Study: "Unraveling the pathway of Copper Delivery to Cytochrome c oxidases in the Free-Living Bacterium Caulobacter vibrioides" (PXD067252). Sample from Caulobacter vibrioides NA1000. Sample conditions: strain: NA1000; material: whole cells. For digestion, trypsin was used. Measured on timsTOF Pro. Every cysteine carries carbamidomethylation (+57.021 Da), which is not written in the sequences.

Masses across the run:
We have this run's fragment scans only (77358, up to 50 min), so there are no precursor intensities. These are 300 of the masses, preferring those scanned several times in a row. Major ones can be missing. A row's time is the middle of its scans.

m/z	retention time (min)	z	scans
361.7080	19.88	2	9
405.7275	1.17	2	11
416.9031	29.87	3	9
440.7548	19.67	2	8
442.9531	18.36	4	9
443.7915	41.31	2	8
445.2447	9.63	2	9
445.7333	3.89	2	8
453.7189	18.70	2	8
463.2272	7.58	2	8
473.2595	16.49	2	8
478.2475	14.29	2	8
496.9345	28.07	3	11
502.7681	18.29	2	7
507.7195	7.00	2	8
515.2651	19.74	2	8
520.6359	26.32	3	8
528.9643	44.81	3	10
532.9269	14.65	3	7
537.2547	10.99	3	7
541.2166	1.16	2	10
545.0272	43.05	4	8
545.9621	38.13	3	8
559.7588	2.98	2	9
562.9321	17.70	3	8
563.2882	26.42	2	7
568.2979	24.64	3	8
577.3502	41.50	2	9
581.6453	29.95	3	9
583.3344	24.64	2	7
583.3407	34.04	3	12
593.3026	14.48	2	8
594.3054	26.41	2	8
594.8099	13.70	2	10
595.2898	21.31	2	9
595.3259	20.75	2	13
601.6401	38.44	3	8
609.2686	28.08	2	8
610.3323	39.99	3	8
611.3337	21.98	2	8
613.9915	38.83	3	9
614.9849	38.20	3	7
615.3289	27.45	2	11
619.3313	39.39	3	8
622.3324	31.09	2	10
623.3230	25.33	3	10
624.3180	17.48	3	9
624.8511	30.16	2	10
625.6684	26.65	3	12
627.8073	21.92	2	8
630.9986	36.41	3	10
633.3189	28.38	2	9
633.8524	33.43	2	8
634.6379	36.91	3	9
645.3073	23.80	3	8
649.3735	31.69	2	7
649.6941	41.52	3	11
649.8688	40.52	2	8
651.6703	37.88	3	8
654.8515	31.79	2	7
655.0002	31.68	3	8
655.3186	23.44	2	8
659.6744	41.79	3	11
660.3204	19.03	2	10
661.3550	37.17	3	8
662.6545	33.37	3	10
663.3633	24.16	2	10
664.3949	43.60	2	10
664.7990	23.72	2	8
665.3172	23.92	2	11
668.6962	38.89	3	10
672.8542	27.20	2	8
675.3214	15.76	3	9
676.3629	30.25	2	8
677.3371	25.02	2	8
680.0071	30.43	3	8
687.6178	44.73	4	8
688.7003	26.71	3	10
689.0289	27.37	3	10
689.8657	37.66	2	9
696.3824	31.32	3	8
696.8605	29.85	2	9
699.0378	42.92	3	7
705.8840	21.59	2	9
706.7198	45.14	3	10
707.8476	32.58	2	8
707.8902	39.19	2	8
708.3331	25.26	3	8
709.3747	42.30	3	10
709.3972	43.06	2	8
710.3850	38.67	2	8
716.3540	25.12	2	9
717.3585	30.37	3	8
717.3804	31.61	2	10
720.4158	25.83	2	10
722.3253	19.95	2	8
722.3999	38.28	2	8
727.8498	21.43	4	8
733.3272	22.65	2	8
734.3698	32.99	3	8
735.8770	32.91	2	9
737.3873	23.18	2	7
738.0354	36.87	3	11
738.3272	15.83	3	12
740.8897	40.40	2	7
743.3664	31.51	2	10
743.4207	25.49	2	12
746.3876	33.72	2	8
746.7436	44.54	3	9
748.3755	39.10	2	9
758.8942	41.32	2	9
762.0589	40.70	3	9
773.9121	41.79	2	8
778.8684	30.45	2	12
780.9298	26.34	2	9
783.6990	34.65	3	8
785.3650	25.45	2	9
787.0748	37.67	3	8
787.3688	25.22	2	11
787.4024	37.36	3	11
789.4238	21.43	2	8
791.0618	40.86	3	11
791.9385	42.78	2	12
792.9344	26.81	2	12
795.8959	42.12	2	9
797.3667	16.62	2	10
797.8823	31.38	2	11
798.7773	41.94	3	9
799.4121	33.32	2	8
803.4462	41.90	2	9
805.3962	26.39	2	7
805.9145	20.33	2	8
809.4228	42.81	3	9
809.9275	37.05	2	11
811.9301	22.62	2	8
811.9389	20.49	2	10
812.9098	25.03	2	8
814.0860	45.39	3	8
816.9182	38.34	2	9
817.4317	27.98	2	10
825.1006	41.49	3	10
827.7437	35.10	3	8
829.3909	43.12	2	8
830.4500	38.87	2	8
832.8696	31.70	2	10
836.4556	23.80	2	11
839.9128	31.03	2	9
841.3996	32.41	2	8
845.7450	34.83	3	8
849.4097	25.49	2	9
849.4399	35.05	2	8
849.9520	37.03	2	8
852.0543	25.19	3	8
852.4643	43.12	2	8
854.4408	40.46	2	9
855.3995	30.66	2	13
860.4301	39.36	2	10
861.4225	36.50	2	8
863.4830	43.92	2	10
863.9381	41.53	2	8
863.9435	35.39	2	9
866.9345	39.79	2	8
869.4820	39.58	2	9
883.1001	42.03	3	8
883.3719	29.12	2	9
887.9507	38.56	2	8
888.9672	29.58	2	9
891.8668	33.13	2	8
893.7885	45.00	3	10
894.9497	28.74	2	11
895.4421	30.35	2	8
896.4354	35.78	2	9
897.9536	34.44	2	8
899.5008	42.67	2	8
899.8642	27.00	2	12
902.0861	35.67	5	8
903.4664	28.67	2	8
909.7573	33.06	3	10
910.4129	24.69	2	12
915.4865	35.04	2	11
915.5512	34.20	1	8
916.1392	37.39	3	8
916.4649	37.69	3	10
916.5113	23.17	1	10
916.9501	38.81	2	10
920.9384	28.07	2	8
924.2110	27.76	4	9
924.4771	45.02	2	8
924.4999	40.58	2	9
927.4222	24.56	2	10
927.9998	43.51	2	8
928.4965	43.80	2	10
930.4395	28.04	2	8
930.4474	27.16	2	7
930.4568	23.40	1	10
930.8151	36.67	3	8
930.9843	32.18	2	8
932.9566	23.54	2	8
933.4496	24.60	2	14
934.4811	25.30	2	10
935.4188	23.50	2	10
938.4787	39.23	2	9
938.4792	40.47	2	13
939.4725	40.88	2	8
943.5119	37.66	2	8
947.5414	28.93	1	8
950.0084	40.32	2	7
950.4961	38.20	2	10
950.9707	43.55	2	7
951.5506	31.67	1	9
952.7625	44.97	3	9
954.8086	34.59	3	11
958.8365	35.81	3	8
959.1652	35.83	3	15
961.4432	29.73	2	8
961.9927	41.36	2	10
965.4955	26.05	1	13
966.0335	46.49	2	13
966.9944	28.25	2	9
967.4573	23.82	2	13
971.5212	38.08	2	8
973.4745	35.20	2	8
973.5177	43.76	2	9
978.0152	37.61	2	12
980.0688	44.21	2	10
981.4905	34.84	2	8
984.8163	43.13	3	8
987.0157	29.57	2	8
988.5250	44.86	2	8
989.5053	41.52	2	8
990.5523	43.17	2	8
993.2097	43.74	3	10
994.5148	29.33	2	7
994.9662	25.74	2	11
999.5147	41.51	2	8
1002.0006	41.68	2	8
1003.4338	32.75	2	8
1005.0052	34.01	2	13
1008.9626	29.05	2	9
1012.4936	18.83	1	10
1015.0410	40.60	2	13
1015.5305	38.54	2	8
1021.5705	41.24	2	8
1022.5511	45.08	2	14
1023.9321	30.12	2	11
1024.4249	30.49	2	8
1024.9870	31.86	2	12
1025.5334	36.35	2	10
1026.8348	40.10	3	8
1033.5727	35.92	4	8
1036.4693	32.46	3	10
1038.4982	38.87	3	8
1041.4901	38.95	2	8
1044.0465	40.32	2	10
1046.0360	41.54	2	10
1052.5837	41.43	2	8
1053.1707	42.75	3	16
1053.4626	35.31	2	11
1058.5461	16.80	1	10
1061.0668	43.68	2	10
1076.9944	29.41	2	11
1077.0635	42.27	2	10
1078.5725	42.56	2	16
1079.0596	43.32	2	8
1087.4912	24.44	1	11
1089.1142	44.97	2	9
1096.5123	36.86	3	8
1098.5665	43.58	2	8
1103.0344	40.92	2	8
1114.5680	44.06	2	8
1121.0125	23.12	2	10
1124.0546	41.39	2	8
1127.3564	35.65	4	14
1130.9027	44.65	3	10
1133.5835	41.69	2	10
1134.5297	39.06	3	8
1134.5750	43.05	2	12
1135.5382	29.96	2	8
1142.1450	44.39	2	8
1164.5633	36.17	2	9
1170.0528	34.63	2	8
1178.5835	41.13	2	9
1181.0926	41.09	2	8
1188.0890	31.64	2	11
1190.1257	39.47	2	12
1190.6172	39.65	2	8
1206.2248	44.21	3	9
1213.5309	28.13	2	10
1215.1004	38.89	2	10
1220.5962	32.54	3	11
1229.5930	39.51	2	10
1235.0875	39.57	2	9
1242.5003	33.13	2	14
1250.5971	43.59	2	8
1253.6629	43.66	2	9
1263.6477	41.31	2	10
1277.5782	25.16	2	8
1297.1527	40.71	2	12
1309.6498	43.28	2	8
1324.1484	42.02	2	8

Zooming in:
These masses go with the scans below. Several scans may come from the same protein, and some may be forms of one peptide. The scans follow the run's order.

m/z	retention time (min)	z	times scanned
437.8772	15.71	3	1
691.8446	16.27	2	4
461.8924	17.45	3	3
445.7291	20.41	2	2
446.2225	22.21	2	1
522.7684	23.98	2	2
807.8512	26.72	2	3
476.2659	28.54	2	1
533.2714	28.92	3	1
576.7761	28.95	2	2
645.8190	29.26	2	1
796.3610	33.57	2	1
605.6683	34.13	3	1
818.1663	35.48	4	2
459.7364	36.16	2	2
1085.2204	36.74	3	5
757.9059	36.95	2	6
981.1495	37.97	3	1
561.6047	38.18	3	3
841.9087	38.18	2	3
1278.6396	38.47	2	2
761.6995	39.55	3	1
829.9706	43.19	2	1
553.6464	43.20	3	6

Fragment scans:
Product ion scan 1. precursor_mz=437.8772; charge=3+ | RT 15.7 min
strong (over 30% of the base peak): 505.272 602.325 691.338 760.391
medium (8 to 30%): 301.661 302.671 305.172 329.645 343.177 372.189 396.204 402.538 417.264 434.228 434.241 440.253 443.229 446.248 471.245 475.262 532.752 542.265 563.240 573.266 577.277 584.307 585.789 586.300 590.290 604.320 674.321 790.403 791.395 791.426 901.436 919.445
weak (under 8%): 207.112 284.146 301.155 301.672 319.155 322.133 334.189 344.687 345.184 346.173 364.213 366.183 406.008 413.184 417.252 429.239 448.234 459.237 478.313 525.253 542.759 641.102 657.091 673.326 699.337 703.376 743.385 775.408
Assignment: ASAYEVTDKGDR, 99%
Peak assignments: 475.262 -> y4+ | 590.290 -> y5+ | 691.338 -> y6+ | 346.173 -> y6++ | 790.403 -> y7+ | 919.445 -> y8+ | 577.277 -> y10++ | 573.266 -> y5-NH3+ | 673.326 -> y6-H2O+ | 901.436 -> y8-H2O+ | 532.752 -> y9-H2O++
Another precursor seems to contribute: LGTPAGTTR (2+, m/z 437.24): 440.253 -> b5+ | 505.272 -> y5+ | 602.325 -> y6+ | 703.376 -> y7+ | 760.391 -> y8+

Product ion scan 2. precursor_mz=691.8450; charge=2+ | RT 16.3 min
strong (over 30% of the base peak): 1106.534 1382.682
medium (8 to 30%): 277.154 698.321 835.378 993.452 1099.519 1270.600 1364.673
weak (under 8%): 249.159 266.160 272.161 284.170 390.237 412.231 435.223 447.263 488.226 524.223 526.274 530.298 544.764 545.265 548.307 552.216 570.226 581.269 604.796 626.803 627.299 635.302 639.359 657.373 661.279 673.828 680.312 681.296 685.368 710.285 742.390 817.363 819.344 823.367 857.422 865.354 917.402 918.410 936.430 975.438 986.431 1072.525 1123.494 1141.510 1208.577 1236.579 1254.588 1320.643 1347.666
Assignment: IYLGTHGDNGAHK, 99%
Peak assignments: 284.170 -> y2+ | 412.231 -> y4+ | 526.274 -> y5+ | 698.321 -> y7+ | 835.378 -> y8+ | 936.430 -> y9+ | 993.452 -> y10+ | 1106.534 -> y11+ | 635.302 -> y12++ | 277.154 -> b2+ | 390.237 -> b3+ | 447.263 -> b4+ | 548.307 -> b5+ | 685.368 -> b6+ | 742.390 -> b7+ | 857.422 -> b8+ | 1099.519 -> b11+ | 1236.579 -> b12+ | 266.160 -> y2-H2O+ | 680.312 -> y7-H2O+ | 681.296 -> y7-NH3+ | 817.363 -> y8-H2O+ | 918.410 -> y9-H2O+ | 975.438 -> y10-H2O+ | 488.226 -> y10-H2O++ | 544.764 -> y11-H2O++ | 530.298 -> b5-H2O+ | 249.159 -> a2+ | 657.373 -> a6+ | 1208.577 -> a12+ | 1382.682 -> precursor+ | 272.161 -> int(LGT) | 435.223 -> int(YLGT) | 545.265 -> y11-H2O++ isotope

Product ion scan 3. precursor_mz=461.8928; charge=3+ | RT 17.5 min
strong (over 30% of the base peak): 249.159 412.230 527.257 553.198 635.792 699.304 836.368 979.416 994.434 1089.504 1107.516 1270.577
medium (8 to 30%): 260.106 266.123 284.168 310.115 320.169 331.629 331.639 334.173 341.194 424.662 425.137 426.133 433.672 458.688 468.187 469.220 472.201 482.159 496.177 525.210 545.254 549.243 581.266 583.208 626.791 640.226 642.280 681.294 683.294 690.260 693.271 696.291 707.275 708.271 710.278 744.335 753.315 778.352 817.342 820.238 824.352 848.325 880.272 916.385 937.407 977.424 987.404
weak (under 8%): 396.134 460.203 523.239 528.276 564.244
Relative to scan 2, this peptide measures about 0.98 Da heavier. Shared peaks include that scan's y2+ and y4+. Moved by the same mass: scan 2's y5+ to 527.257, y7+ to 699.304, y8+ to 836.368, y9+ to 937.407, y10+ to 994.434.
Assignment: IYLGTHGDN(+0.98)GAHK, 99%
Peak assignments: 284.168 -> y2+ | 412.230 -> y4+ | 527.257 -> y5+ | 642.280 -> y6+ | 699.304 -> y7+ | 836.368 -> y8+ | 937.407 -> y9+ | 994.434 -> y10+ | 1107.516 -> y11+ | 1270.577 -> y12+ | 635.792 -> y12++ | 681.294 -> y7-H2O+ | 460.203 -> y9-H2O++ | 1089.504 -> y11-H2O+ | 545.254 -> y11-H2O++ | 626.791 -> y12-H2O++ | 249.159 -> a2+ | 266.123 -> int(GAH) | 310.115 -> int(HGD) | 334.173 -> int(YLG) | 425.137 -> int(HGDN(+0.98))

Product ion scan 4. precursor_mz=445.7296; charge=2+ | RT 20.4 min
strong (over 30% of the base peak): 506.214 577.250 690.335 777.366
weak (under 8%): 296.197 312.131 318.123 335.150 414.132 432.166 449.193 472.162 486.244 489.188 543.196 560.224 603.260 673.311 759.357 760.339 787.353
Assignment: LSIAGNCR, 99%
Peak assignments: 335.150 -> y2+ | 449.193 -> y3+ | 506.214 -> y4+ | 577.250 -> y5+ | 690.335 -> y6+ | 777.366 -> y7+ | 318.123 -> y2-NH3+ | 432.166 -> y3-NH3+ | 489.188 -> y4-NH3+ | 560.224 -> y5-NH3+ | 673.311 -> y6-NH3+ | 759.357 -> y7-H2O+ | 760.339 -> y7-NH3+ | 296.197 -> b3-H2O+

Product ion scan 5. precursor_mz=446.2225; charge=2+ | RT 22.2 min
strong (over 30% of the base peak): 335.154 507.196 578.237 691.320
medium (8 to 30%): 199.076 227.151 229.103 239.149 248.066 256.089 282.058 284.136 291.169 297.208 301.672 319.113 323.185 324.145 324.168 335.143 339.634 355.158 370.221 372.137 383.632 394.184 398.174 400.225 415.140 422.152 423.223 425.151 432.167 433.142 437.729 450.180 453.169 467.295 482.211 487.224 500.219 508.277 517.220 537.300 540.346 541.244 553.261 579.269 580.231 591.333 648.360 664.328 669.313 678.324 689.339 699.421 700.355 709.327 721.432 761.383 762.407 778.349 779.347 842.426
Against scan 4, this peptide measures about 0.99 Da heavier. The peaks in common include that scan's y2+. Moved by the same mass: that scan's y3+ to 450.180, y4+ to 507.196, y5+ to 578.237, y6+ to 691.320, y7+ to 778.349.
Assignment: LSIAGN(+0.98)CR, 99%
Peak assignments: 335.154 -> y2+ | 450.180 -> y3+ | 507.196 -> y4+ | 578.237 -> y5+ | 691.320 -> y6+ | 778.349 -> y7+ | 432.167 -> y3-H2O+ | 433.142 -> y3-NH3+

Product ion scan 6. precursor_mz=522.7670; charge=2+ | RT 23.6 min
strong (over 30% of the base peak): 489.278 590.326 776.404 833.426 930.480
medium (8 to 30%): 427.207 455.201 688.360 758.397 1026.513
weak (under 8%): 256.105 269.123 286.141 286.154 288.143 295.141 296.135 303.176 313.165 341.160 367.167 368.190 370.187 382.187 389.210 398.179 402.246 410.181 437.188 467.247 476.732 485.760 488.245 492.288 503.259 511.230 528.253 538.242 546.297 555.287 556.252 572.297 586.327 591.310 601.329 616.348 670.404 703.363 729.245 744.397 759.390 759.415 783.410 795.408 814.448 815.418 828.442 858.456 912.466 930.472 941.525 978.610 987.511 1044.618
Assignment: no peptide assigned

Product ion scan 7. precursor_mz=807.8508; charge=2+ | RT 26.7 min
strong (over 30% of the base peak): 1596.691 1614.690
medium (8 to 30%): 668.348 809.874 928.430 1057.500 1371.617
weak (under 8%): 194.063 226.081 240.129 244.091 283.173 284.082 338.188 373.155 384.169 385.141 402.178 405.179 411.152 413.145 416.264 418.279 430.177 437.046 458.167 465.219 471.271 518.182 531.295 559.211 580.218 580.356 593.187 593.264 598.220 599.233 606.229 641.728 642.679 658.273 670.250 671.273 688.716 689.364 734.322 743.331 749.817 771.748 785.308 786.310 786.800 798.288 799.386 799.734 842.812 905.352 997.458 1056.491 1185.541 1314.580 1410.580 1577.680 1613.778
Assignment: ENWEGAEMHDVAAR, 99%
Peak assignments: 416.264 -> y4+ | 531.295 -> y5+ | 668.348 -> y6+ | 799.386 -> y7+ | 928.430 -> y8+ | 1056.491 -> y10+ | 1185.541 -> y11+ | 593.264 -> y11++ | 1371.617 -> y12+ | 743.331 -> y13++ | 244.091 -> b2+ | 430.177 -> b3+ | 559.211 -> b4+ | 734.322 -> y13-H2O++ | 226.081 -> b2-H2O+ | 413.145 -> b3-NH3+ | 598.220 -> b5-H2O+ | 670.250 -> b6-NH3+ | 402.178 -> a3+ | 1614.690 -> precursor+

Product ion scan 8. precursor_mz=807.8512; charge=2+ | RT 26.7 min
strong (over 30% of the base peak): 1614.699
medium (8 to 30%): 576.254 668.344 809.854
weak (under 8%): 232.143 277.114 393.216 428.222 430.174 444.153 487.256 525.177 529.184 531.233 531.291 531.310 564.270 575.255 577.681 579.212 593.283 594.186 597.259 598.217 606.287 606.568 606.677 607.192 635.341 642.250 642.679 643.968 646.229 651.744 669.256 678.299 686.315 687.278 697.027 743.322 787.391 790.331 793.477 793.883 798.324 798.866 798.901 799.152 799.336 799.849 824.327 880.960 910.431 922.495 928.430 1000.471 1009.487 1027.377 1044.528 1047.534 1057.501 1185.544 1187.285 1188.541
The same precursor as scan 7 and at about the same time. The peaks in common include scan 7's b3+, y5+, y6+, y8+, y11+ and y13++.
Assignment: ENWEGAEMHDVAAR, 90%
Peak assignments: 531.291 -> y5+ | 668.344 -> y6+ | 928.430 -> y8+ | 1185.544 -> y11+ | 593.283 -> y11++ | 686.315 -> y12++ | 743.322 -> y13++ | 430.174 -> b3+ | 687.278 -> b6+ | 910.431 -> y8-H2O+ | 598.217 -> b5-H2O+ | 669.256 -> b6-H2O+ | 798.324 -> b7-H2O+ | 798.866 -> precursor-H2O++ | 799.336 -> precursor-NH3++ | 1614.699 -> precursor+

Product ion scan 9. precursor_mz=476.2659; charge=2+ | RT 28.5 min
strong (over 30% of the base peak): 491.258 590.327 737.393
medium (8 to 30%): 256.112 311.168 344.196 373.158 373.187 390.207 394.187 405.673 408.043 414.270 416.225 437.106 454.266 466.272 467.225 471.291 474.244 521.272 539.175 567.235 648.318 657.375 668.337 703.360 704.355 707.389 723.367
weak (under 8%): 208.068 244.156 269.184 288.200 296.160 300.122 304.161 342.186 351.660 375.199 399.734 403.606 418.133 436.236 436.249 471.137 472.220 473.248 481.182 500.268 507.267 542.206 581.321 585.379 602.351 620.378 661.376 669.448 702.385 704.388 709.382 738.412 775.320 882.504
Assignment: TLFVTGASR, 99%
Peak assignments: 390.207 -> y4+ | 491.258 -> y5+ | 590.327 -> y6+ | 737.393 -> y7+ | 373.187 -> y4-NH3+ | 473.248 -> y5-H2O+ | 344.196 -> b3-H2O+

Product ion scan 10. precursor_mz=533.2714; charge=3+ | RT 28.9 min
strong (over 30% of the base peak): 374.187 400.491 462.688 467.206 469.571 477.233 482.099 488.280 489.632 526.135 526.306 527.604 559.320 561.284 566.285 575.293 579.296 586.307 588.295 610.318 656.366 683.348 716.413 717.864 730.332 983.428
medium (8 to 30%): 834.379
Assignment: YAELHNVDPALAER, 90%
Peak assignments: 488.280 -> y4+ | 559.320 -> y5+ | 656.366 -> y6+ | 561.284 -> y10++ | 717.864 -> y13++ | 477.233 -> b4+

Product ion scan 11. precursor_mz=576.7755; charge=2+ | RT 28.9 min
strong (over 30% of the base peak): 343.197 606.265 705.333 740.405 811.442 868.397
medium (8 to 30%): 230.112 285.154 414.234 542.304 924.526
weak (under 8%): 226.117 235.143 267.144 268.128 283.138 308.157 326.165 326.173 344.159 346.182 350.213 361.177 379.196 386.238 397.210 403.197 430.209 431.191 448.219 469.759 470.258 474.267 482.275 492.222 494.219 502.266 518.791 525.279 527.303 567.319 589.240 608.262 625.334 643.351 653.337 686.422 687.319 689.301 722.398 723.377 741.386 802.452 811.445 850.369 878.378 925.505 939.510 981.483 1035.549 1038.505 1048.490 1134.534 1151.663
Assignment: NGLYVNMEGR, 99%
Peak assignments: 492.222 -> y4+ | 606.265 -> y5+ | 705.333 -> y6+ | 868.397 -> y7+ | 981.483 -> y8+ | 1038.505 -> y9+ | 285.154 -> b3+ | 448.219 -> b4+ | 344.159 -> y3-NH3+ | 589.240 -> y5-NH3+ | 687.319 -> y6-H2O+ | 267.144 -> b3-H2O+ | 268.128 -> b3-NH3+ | 430.209 -> b4-H2O+ | 431.191 -> b4-NH3+

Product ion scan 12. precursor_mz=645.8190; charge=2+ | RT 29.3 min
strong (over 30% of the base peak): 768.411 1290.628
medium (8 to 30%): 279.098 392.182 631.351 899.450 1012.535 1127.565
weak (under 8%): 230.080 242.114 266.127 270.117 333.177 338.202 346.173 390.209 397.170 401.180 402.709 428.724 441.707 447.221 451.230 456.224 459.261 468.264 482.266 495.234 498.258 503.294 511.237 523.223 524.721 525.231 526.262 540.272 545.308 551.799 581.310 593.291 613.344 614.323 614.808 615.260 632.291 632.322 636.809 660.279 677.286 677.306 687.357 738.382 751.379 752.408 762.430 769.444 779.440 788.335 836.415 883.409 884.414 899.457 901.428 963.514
Assignment: YDLMHQINTR, 99%
Peak assignments: 390.209 -> y3+ | 503.294 -> y4+ | 631.351 -> y5+ | 768.411 -> y6+ | 899.450 -> y7+ | 1012.535 -> y8+ | 1127.565 -> y9+ | 279.098 -> b2+ | 392.182 -> b3+ | 523.223 -> b4+ | 660.279 -> b5+ | 788.335 -> b6+ | 901.428 -> b7+ | 613.344 -> y5-H2O+ | 614.323 -> y5-NH3+ | 751.379 -> y6-NH3+ | 498.258 -> y8-NH3++ | 883.409 -> b7-H2O+ | 636.809 -> precursor-H2O++ | 1290.628 -> precursor+ | 266.127 -> int(HQ)

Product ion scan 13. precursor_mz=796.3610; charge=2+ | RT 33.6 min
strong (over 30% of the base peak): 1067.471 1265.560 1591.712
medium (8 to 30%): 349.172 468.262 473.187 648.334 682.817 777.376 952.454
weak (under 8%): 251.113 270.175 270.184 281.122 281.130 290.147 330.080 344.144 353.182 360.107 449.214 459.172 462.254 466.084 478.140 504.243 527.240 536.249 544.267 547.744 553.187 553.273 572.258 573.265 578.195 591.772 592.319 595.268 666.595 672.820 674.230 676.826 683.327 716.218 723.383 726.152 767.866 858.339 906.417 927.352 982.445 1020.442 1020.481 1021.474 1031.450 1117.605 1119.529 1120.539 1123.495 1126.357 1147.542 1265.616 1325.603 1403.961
Assignment: IN(+0.98)DEVNEEWISDK, 98%
Peak assignments: 349.172 -> y3+ | 462.254 -> y4+ | 648.334 -> y5+ | 777.376 -> y6+ | 906.417 -> y7+ | 1119.529 -> y9+ | 344.144 -> b3+ | 473.187 -> b4+ | 572.258 -> b5+ | 927.352 -> b8-NH3+ | 1591.712 -> precursor+ | 1120.539 -> y9+ isotope

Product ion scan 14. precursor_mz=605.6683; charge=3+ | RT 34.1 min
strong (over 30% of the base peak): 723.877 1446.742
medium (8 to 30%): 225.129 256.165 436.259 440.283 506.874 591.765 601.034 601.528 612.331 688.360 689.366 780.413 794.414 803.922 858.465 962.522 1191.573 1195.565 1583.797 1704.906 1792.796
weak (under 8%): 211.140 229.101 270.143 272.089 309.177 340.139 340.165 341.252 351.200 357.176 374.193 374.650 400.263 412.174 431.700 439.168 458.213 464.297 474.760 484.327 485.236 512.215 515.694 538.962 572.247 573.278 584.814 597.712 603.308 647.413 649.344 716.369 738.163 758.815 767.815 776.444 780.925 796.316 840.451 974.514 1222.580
Assignment: VGVIAGDLQDAESLKATK, 90%
Peak assignments: 647.413 -> y6+ | 776.444 -> y7+ | 962.522 -> y9+ | 688.360 -> y13++ | 1446.742 -> y14+ | 723.877 -> y14++ | 780.413 -> y15++ | 858.465 -> y17++ | 256.165 -> b3+ | 440.283 -> b5+ | 612.331 -> b7+ | 357.176 -> int(DLQ)

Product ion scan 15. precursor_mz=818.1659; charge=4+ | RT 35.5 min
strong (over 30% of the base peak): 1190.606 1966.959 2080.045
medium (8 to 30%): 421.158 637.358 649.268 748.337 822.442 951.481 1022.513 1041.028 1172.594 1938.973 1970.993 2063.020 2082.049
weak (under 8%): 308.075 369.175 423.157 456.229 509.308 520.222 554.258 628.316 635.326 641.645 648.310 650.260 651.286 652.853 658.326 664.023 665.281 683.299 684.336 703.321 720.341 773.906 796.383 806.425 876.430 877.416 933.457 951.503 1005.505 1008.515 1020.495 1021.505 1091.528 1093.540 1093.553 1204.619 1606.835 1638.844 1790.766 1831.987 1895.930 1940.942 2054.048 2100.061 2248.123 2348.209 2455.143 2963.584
Assignment: M(+15.99)CLVEVKPGPPKPQASCALPAAEGQEIFTK, 90%
Peak assignments: 637.358 -> y5+ | 822.442 -> y7+ | 951.481 -> y8+ | 1022.513 -> y9+ | 1093.553 -> y10+ | 1190.606 -> y11+ | 308.075 -> b2+ | 421.158 -> b3+ | 520.222 -> b4+ | 649.268 -> b5+ | 748.337 -> b6+ | 876.430 -> b7+ | 1895.930 -> b17+ | 1966.959 -> b18+ | 2080.045 -> b19+ | 2248.123 -> b21+ | 933.457 -> y8-H2O+ | 1172.594 -> y11-H2O+ | 456.229 -> b4-CH4SO+ | 684.336 -> b6-CH4SO+ | 2063.020 -> b19-NH3+ | 720.341 -> a6+ | 1938.973 -> a18+ | 369.175 -> int(PAAE) | 554.258 -> int(PAAEGQ)

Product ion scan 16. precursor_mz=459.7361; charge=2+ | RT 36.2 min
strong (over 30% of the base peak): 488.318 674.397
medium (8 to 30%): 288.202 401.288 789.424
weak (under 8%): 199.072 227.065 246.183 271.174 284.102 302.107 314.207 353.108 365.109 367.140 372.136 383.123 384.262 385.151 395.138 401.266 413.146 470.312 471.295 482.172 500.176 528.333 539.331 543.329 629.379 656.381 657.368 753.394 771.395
Assignment: EDWSILR, 99%
Peak assignments: 288.202 -> y2+ | 401.288 -> y3+ | 488.318 -> y4+ | 674.397 -> y5+ | 789.424 -> y6+ | 271.174 -> y2-NH3+ | 384.262 -> y3-NH3+ | 470.312 -> y4-H2O+ | 471.295 -> y4-NH3+ | 656.381 -> y5-H2O+ | 657.368 -> y5-NH3+ | 227.065 -> b2-H2O+ | 413.146 -> b3-H2O+ | 500.176 -> b4-H2O+ | 314.207 -> int(SIL)

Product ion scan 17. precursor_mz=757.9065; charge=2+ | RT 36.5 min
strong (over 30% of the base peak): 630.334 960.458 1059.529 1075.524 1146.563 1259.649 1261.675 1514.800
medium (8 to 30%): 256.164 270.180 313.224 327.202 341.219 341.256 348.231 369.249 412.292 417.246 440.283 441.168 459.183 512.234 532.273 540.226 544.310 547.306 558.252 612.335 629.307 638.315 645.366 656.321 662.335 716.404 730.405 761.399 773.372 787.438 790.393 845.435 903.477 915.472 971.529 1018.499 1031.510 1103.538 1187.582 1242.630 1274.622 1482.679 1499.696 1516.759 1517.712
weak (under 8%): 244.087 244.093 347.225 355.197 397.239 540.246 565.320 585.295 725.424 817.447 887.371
Relative to scan 14, this peptide measures about 300.18 Da lighter. Recurring here: scan 14's b3+, b5+ and b7+. Shifted by that mass, divided by the ion's charge: that scan's y6+ to 347.225 (y3+ here), y9+ to 662.335 (y6+ here), y14+ to 1146.563 (y11+ here), y15++ to 630.334 (y12++ here).
Assignment: VGVIAGDLQDAESLK, 99%
Peak assignments: 347.225 -> y3+ | 547.306 -> y5+ | 662.335 -> y6+ | 790.393 -> y7+ | 903.477 -> y8+ | 1018.499 -> y9+ | 1075.524 -> y10+ | 1146.563 -> y11+ | 1259.649 -> y12+ | 630.334 -> y12++ | 256.164 -> b3+ | 369.249 -> b4+ | 440.283 -> b5+ | 612.335 -> b7+ | 725.424 -> b8+ | 773.372 -> y7-NH3+ | 1242.630 -> y12-NH3+ | 341.256 -> a4+ | 412.292 -> a5+ | 1514.800 -> precursor+ | 244.093 -> int(AGD) | 270.180 -> int(GVI) | 341.219 -> int(GVIA)

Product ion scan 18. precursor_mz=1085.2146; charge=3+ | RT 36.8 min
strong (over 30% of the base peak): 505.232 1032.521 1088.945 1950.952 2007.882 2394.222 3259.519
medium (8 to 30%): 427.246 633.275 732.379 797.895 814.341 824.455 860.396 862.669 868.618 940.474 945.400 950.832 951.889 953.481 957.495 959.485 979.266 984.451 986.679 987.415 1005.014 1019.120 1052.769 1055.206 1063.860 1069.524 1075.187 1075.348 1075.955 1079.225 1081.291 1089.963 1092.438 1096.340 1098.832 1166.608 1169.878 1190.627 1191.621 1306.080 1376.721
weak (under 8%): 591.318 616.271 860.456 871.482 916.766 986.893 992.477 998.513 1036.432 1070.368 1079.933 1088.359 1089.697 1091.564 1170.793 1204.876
Assignment: MCLVEVKPGPPKPQASCALPAAEGQEIFTK, 90%
Peak assignments: 1190.627 -> y11+ | 959.485 -> y18++ | 2394.222 -> y23+ | 633.275 -> b5+ | 957.495 -> b8+ | 860.456 -> b16++ | 940.474 -> b17++ | 1950.952 -> b18+ | 1032.521 -> b19++ | 1079.225 -> precursor-H2O+++

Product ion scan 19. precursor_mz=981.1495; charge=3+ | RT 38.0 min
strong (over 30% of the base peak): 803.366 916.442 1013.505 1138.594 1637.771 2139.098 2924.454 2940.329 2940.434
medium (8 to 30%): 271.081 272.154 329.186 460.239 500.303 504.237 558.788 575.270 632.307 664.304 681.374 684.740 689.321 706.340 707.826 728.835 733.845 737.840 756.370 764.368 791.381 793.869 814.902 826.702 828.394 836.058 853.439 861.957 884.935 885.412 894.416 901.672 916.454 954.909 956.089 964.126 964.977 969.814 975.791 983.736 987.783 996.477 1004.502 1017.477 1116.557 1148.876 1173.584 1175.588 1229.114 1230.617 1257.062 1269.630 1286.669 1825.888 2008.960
Assignment: DNRVPVTADAVCQTQLGTVINNADDVR, 99%
Peak assignments: 504.237 -> y4+ | 575.270 -> y5+ | 689.321 -> y6+ | 803.366 -> y7+ | 916.442 -> y8+ | 1116.557 -> y10+ | 558.788 -> y10++ | 1173.584 -> y11+ | 1286.669 -> y12+ | 1229.114 -> y23++ | 681.374 -> b6+ | 853.439 -> b8+ | 1138.594 -> b11+ | 764.368 -> b14++ | 828.394 -> b15++ | 884.935 -> b16++ | 1825.888 -> b17+ | 1013.505 -> b19++ | 2139.098 -> b20+ | 1269.630 -> y12-NH3+ | 1637.771 -> b15-H2O+ | 2008.960 -> b19-NH3+ | 1004.502 -> b19-H2O++ | 1175.588 -> b22-NH3++

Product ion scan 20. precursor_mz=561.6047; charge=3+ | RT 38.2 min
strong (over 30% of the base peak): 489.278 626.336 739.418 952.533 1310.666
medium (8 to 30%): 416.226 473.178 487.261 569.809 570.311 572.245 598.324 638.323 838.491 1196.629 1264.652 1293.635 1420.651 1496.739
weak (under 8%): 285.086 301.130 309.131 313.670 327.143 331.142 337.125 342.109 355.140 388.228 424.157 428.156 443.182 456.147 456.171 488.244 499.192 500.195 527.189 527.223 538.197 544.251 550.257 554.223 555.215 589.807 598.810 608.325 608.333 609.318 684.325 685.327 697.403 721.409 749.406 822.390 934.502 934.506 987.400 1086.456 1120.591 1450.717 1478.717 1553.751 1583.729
Assignment: EGWN(+0.98)GWNVLHTAAAR, 98%
Peak assignments: 388.228 -> y4+ | 489.278 -> y5+ | 626.336 -> y6+ | 313.670 -> y6++ | 739.418 -> y7+ | 838.491 -> y8+ | 952.533 -> y9+ | 569.809 -> y10++ | 598.324 -> y11++ | 1310.666 -> y12+ | 1496.739 -> y13+ | 1553.751 -> y14+ | 608.325 -> y6-H2O+ | 609.318 -> y6-NH3+ | 721.409 -> y7-H2O+ | 934.506 -> y9-H2O+ | 1120.591 -> y10-H2O+ | 589.807 -> y11-NH3++ | 1293.635 -> y12-NH3+ | 1478.717 -> y13-H2O+ | 355.140 -> b3-H2O+ | 527.189 -> b5-H2O+ | 1420.651 -> b13-NH3+ | 301.130 -> int(WN) | 473.178 -> int(N(+0.98)GWN) | 570.311 -> y10++ isotope

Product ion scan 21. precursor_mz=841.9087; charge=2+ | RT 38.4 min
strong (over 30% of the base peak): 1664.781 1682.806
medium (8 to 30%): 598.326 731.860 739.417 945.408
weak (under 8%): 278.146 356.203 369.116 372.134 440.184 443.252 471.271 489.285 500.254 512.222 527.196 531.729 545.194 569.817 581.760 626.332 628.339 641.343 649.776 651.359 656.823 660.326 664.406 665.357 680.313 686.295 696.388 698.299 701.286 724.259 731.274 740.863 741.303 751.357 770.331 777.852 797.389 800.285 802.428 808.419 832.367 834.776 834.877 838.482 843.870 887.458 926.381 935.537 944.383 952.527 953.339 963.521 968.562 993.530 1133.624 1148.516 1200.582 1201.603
The same neutral mass as scan 20, in a different charge state and at about the same time. Recurring here: that scan's y6+, y7+, y8+ and y9+.
Assignment: EGWN(+0.98)GWNVLHTAAAR, 85%
Peak assignments: 626.332 -> y6+ | 739.417 -> y7+ | 838.482 -> y8+ | 952.527 -> y9+ | 545.194 -> b5+ | 731.274 -> b6+ | 944.383 -> b8+ | 471.271 -> y5-H2O+ | 926.381 -> b8-H2O+

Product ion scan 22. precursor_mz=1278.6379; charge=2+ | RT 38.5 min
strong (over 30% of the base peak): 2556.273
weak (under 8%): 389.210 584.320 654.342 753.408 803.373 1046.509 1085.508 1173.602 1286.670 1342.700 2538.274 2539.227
Compared with scan 19, this peptide measures about 385.17 Da lighter. Shared peaks include that scan's y7+, y11+ and y12+.
Assignment: VPVTADAVCQTQLGTVINNADDVR, 90%
Peak assignments: 389.210 -> y3+ | 803.373 -> y7+ | 1173.602 -> y11+ | 1286.670 -> y12+ | 654.342 -> b7+ | 753.408 -> b8+ | 2556.273 -> precursor+

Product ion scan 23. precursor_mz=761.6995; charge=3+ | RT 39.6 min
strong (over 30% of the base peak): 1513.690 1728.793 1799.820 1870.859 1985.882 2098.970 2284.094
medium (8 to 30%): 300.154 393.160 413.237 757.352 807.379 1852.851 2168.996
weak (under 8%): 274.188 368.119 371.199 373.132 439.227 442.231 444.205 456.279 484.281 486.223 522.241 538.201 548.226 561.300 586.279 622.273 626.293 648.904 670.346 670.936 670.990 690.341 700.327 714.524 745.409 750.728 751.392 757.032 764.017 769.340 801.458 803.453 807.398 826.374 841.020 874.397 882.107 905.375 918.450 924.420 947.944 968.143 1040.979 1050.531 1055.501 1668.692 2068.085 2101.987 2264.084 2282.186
Assignment: LAIDAADVGTWDHDLETGEVR, 99%
Peak assignments: 274.188 -> y2+ | 561.300 -> y5+ | 690.341 -> y6+ | 918.450 -> y8+ | 1055.501 -> y9+ | 807.379 -> y14++ | 1728.793 -> y15+ | 1799.820 -> y16+ | 1870.859 -> y17+ | 1985.882 -> y18+ | 2098.970 -> y19+ | 700.327 -> y19+++ | 413.237 -> b4+ | 484.281 -> b5+ | 670.346 -> b7+ | 1852.851 -> y17-H2O+ | 1040.979 -> y19-H2O++ | 751.392 -> b8-H2O+ | 456.279 -> a5+ | 300.154 -> int(AID) | 368.119 -> int(DHD)

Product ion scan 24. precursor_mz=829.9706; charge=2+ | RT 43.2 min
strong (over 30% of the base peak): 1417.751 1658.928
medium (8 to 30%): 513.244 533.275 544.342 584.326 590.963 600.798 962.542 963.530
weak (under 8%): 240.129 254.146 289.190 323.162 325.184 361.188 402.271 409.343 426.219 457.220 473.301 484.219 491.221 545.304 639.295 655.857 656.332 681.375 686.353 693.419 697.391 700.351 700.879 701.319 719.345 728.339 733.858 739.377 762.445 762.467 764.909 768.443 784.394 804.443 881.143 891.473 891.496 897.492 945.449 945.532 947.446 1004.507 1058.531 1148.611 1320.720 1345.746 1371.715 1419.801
Assignment: LKPATWAEAFAAIAAK, 99%
Peak assignments: 289.190 -> y3+ | 402.271 -> y4+ | 473.301 -> y5+ | 544.342 -> y6+ | 762.445 -> y8+ | 891.496 -> y9+ | 962.542 -> y10+ | 1148.611 -> y11+ | 1320.720 -> y13+ | 1417.751 -> y14+ | 697.391 -> b6+ | 768.443 -> b7+ | 897.492 -> b8+ | 764.909 -> y15-NH3++ | 1658.928 -> precursor+ | 361.188 -> int(AFAA)

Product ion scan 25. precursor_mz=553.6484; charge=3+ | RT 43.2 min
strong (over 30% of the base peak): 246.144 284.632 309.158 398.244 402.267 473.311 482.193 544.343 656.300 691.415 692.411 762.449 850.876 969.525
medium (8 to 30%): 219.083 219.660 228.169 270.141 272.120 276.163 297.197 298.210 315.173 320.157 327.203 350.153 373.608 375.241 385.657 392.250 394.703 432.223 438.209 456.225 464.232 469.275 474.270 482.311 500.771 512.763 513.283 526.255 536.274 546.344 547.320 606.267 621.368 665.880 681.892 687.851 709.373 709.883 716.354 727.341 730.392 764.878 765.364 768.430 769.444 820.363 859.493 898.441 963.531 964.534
Same neutral mass as scan 24, in a different charge state and at about the same time. Recurring here: scan 24's b7+, y4+, y5+, y6+ and y8+.
Assignment: LKPATWAEAFAAIAAK, 90%
Peak assignments: 402.267 -> y4+ | 473.311 -> y5+ | 544.343 -> y6+ | 691.415 -> y7+ | 762.449 -> y8+ | 709.373 -> y14++ | 768.430 -> b7+ | 327.203 -> int(AAIA) | 456.225 -> int(PATW) | 656.300 -> int(PATWAE)

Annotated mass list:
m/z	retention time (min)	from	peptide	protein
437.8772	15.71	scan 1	ASAYEVTDKGDR	LPS export ABC transporter periplasmic protein LptC (A0A0H3C7M2)
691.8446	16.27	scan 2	IYLGTHGDNGAHK	nuoG
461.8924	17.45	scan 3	IYLGTHGDN(+0.98)GAHK	nuoG
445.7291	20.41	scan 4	LSIAGNCR	nuoG
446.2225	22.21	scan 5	LSIAGN(+0.98)CR	nuoG
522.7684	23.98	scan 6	unknown	-
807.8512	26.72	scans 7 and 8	ENWEGAEMHDVAAR	histidine kinase (A0A0H3C6I8)
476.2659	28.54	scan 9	TLFVTGASR	Short chain dehydrogenase (A0A0H3C4I2)
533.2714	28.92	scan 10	YAELHNVDPALAER	histidine kinase (A0A0H3C6I8)
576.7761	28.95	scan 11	NGLYVNMEGR	nuoG
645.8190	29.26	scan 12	YDLMHQINTR	Short chain dehydrogenase (A0A0H3C4I2)
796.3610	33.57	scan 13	IN(+0.98)DEVNEEWISDK	nuoG
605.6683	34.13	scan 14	VGVIAGDLQDAESLKATK	nuoG
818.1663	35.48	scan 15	M(+15.99)CLVEVKPGPPKPQASCALPAAEGQEIFTK	nuoG
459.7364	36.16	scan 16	EDWSILR	nuoG
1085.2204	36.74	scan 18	MCLVEVKPGPPKPQASCALPAAEGQEIFTK	nuoG
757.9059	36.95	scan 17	VGVIAGDLQDAESLK	nuoG
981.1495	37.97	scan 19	DNRVPVTADAVCQTQLGTVINNADDVR	lpxC
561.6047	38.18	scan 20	EGWN(+0.98)GWNVLHTAAAR	nuoG
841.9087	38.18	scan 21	EGWN(+0.98)GWNVLHTAAAR	nuoG
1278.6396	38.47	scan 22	VPVTADAVCQTQLGTVINNADDVR	lpxC
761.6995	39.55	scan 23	LAIDAADVGTWDHDLETGEVR	histidine kinase (A0A0H3C6I8)
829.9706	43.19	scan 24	LKPATWAEAFAAIAAK	nuoG
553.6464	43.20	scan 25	LKPATWAEAFAAIAAK	nuoG

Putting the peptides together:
- Scans 2, 3, 4, 5, 11, 13, 14, 15, 16, 17, 18, 20, 21, 24 and 25: 10 peptides of NADH-quinone oxidoreductase (nuoG, A0A0H3C8S6). These scans cover residues 39-76, 248-260, 284-299, 308-325, 473-487, 534-546, 560-569 and 585-591 of its 686 residues.
- Scans 7, 8, 10 and 23: 3 peptides of histidine kinase (CCNA_00879, A0A0H3C6I8). These scans cover residues 207-220, 441-461 and 618-631 of its 754 residues.
- Scans 9 and 12: 2 peptides of Short chain dehydrogenase (CCNA_00405, A0A0H3C4I2). These scans cover residues 7-15 and 113-122 of its 285 residues.
- Scans 19 and 22: 2 peptides of UDP-3-O-acyl-N-acetylglucosamine deacetylase (lpxC, A0A0H3C9F2). These scans cover residues 52-78 of its 298 residues.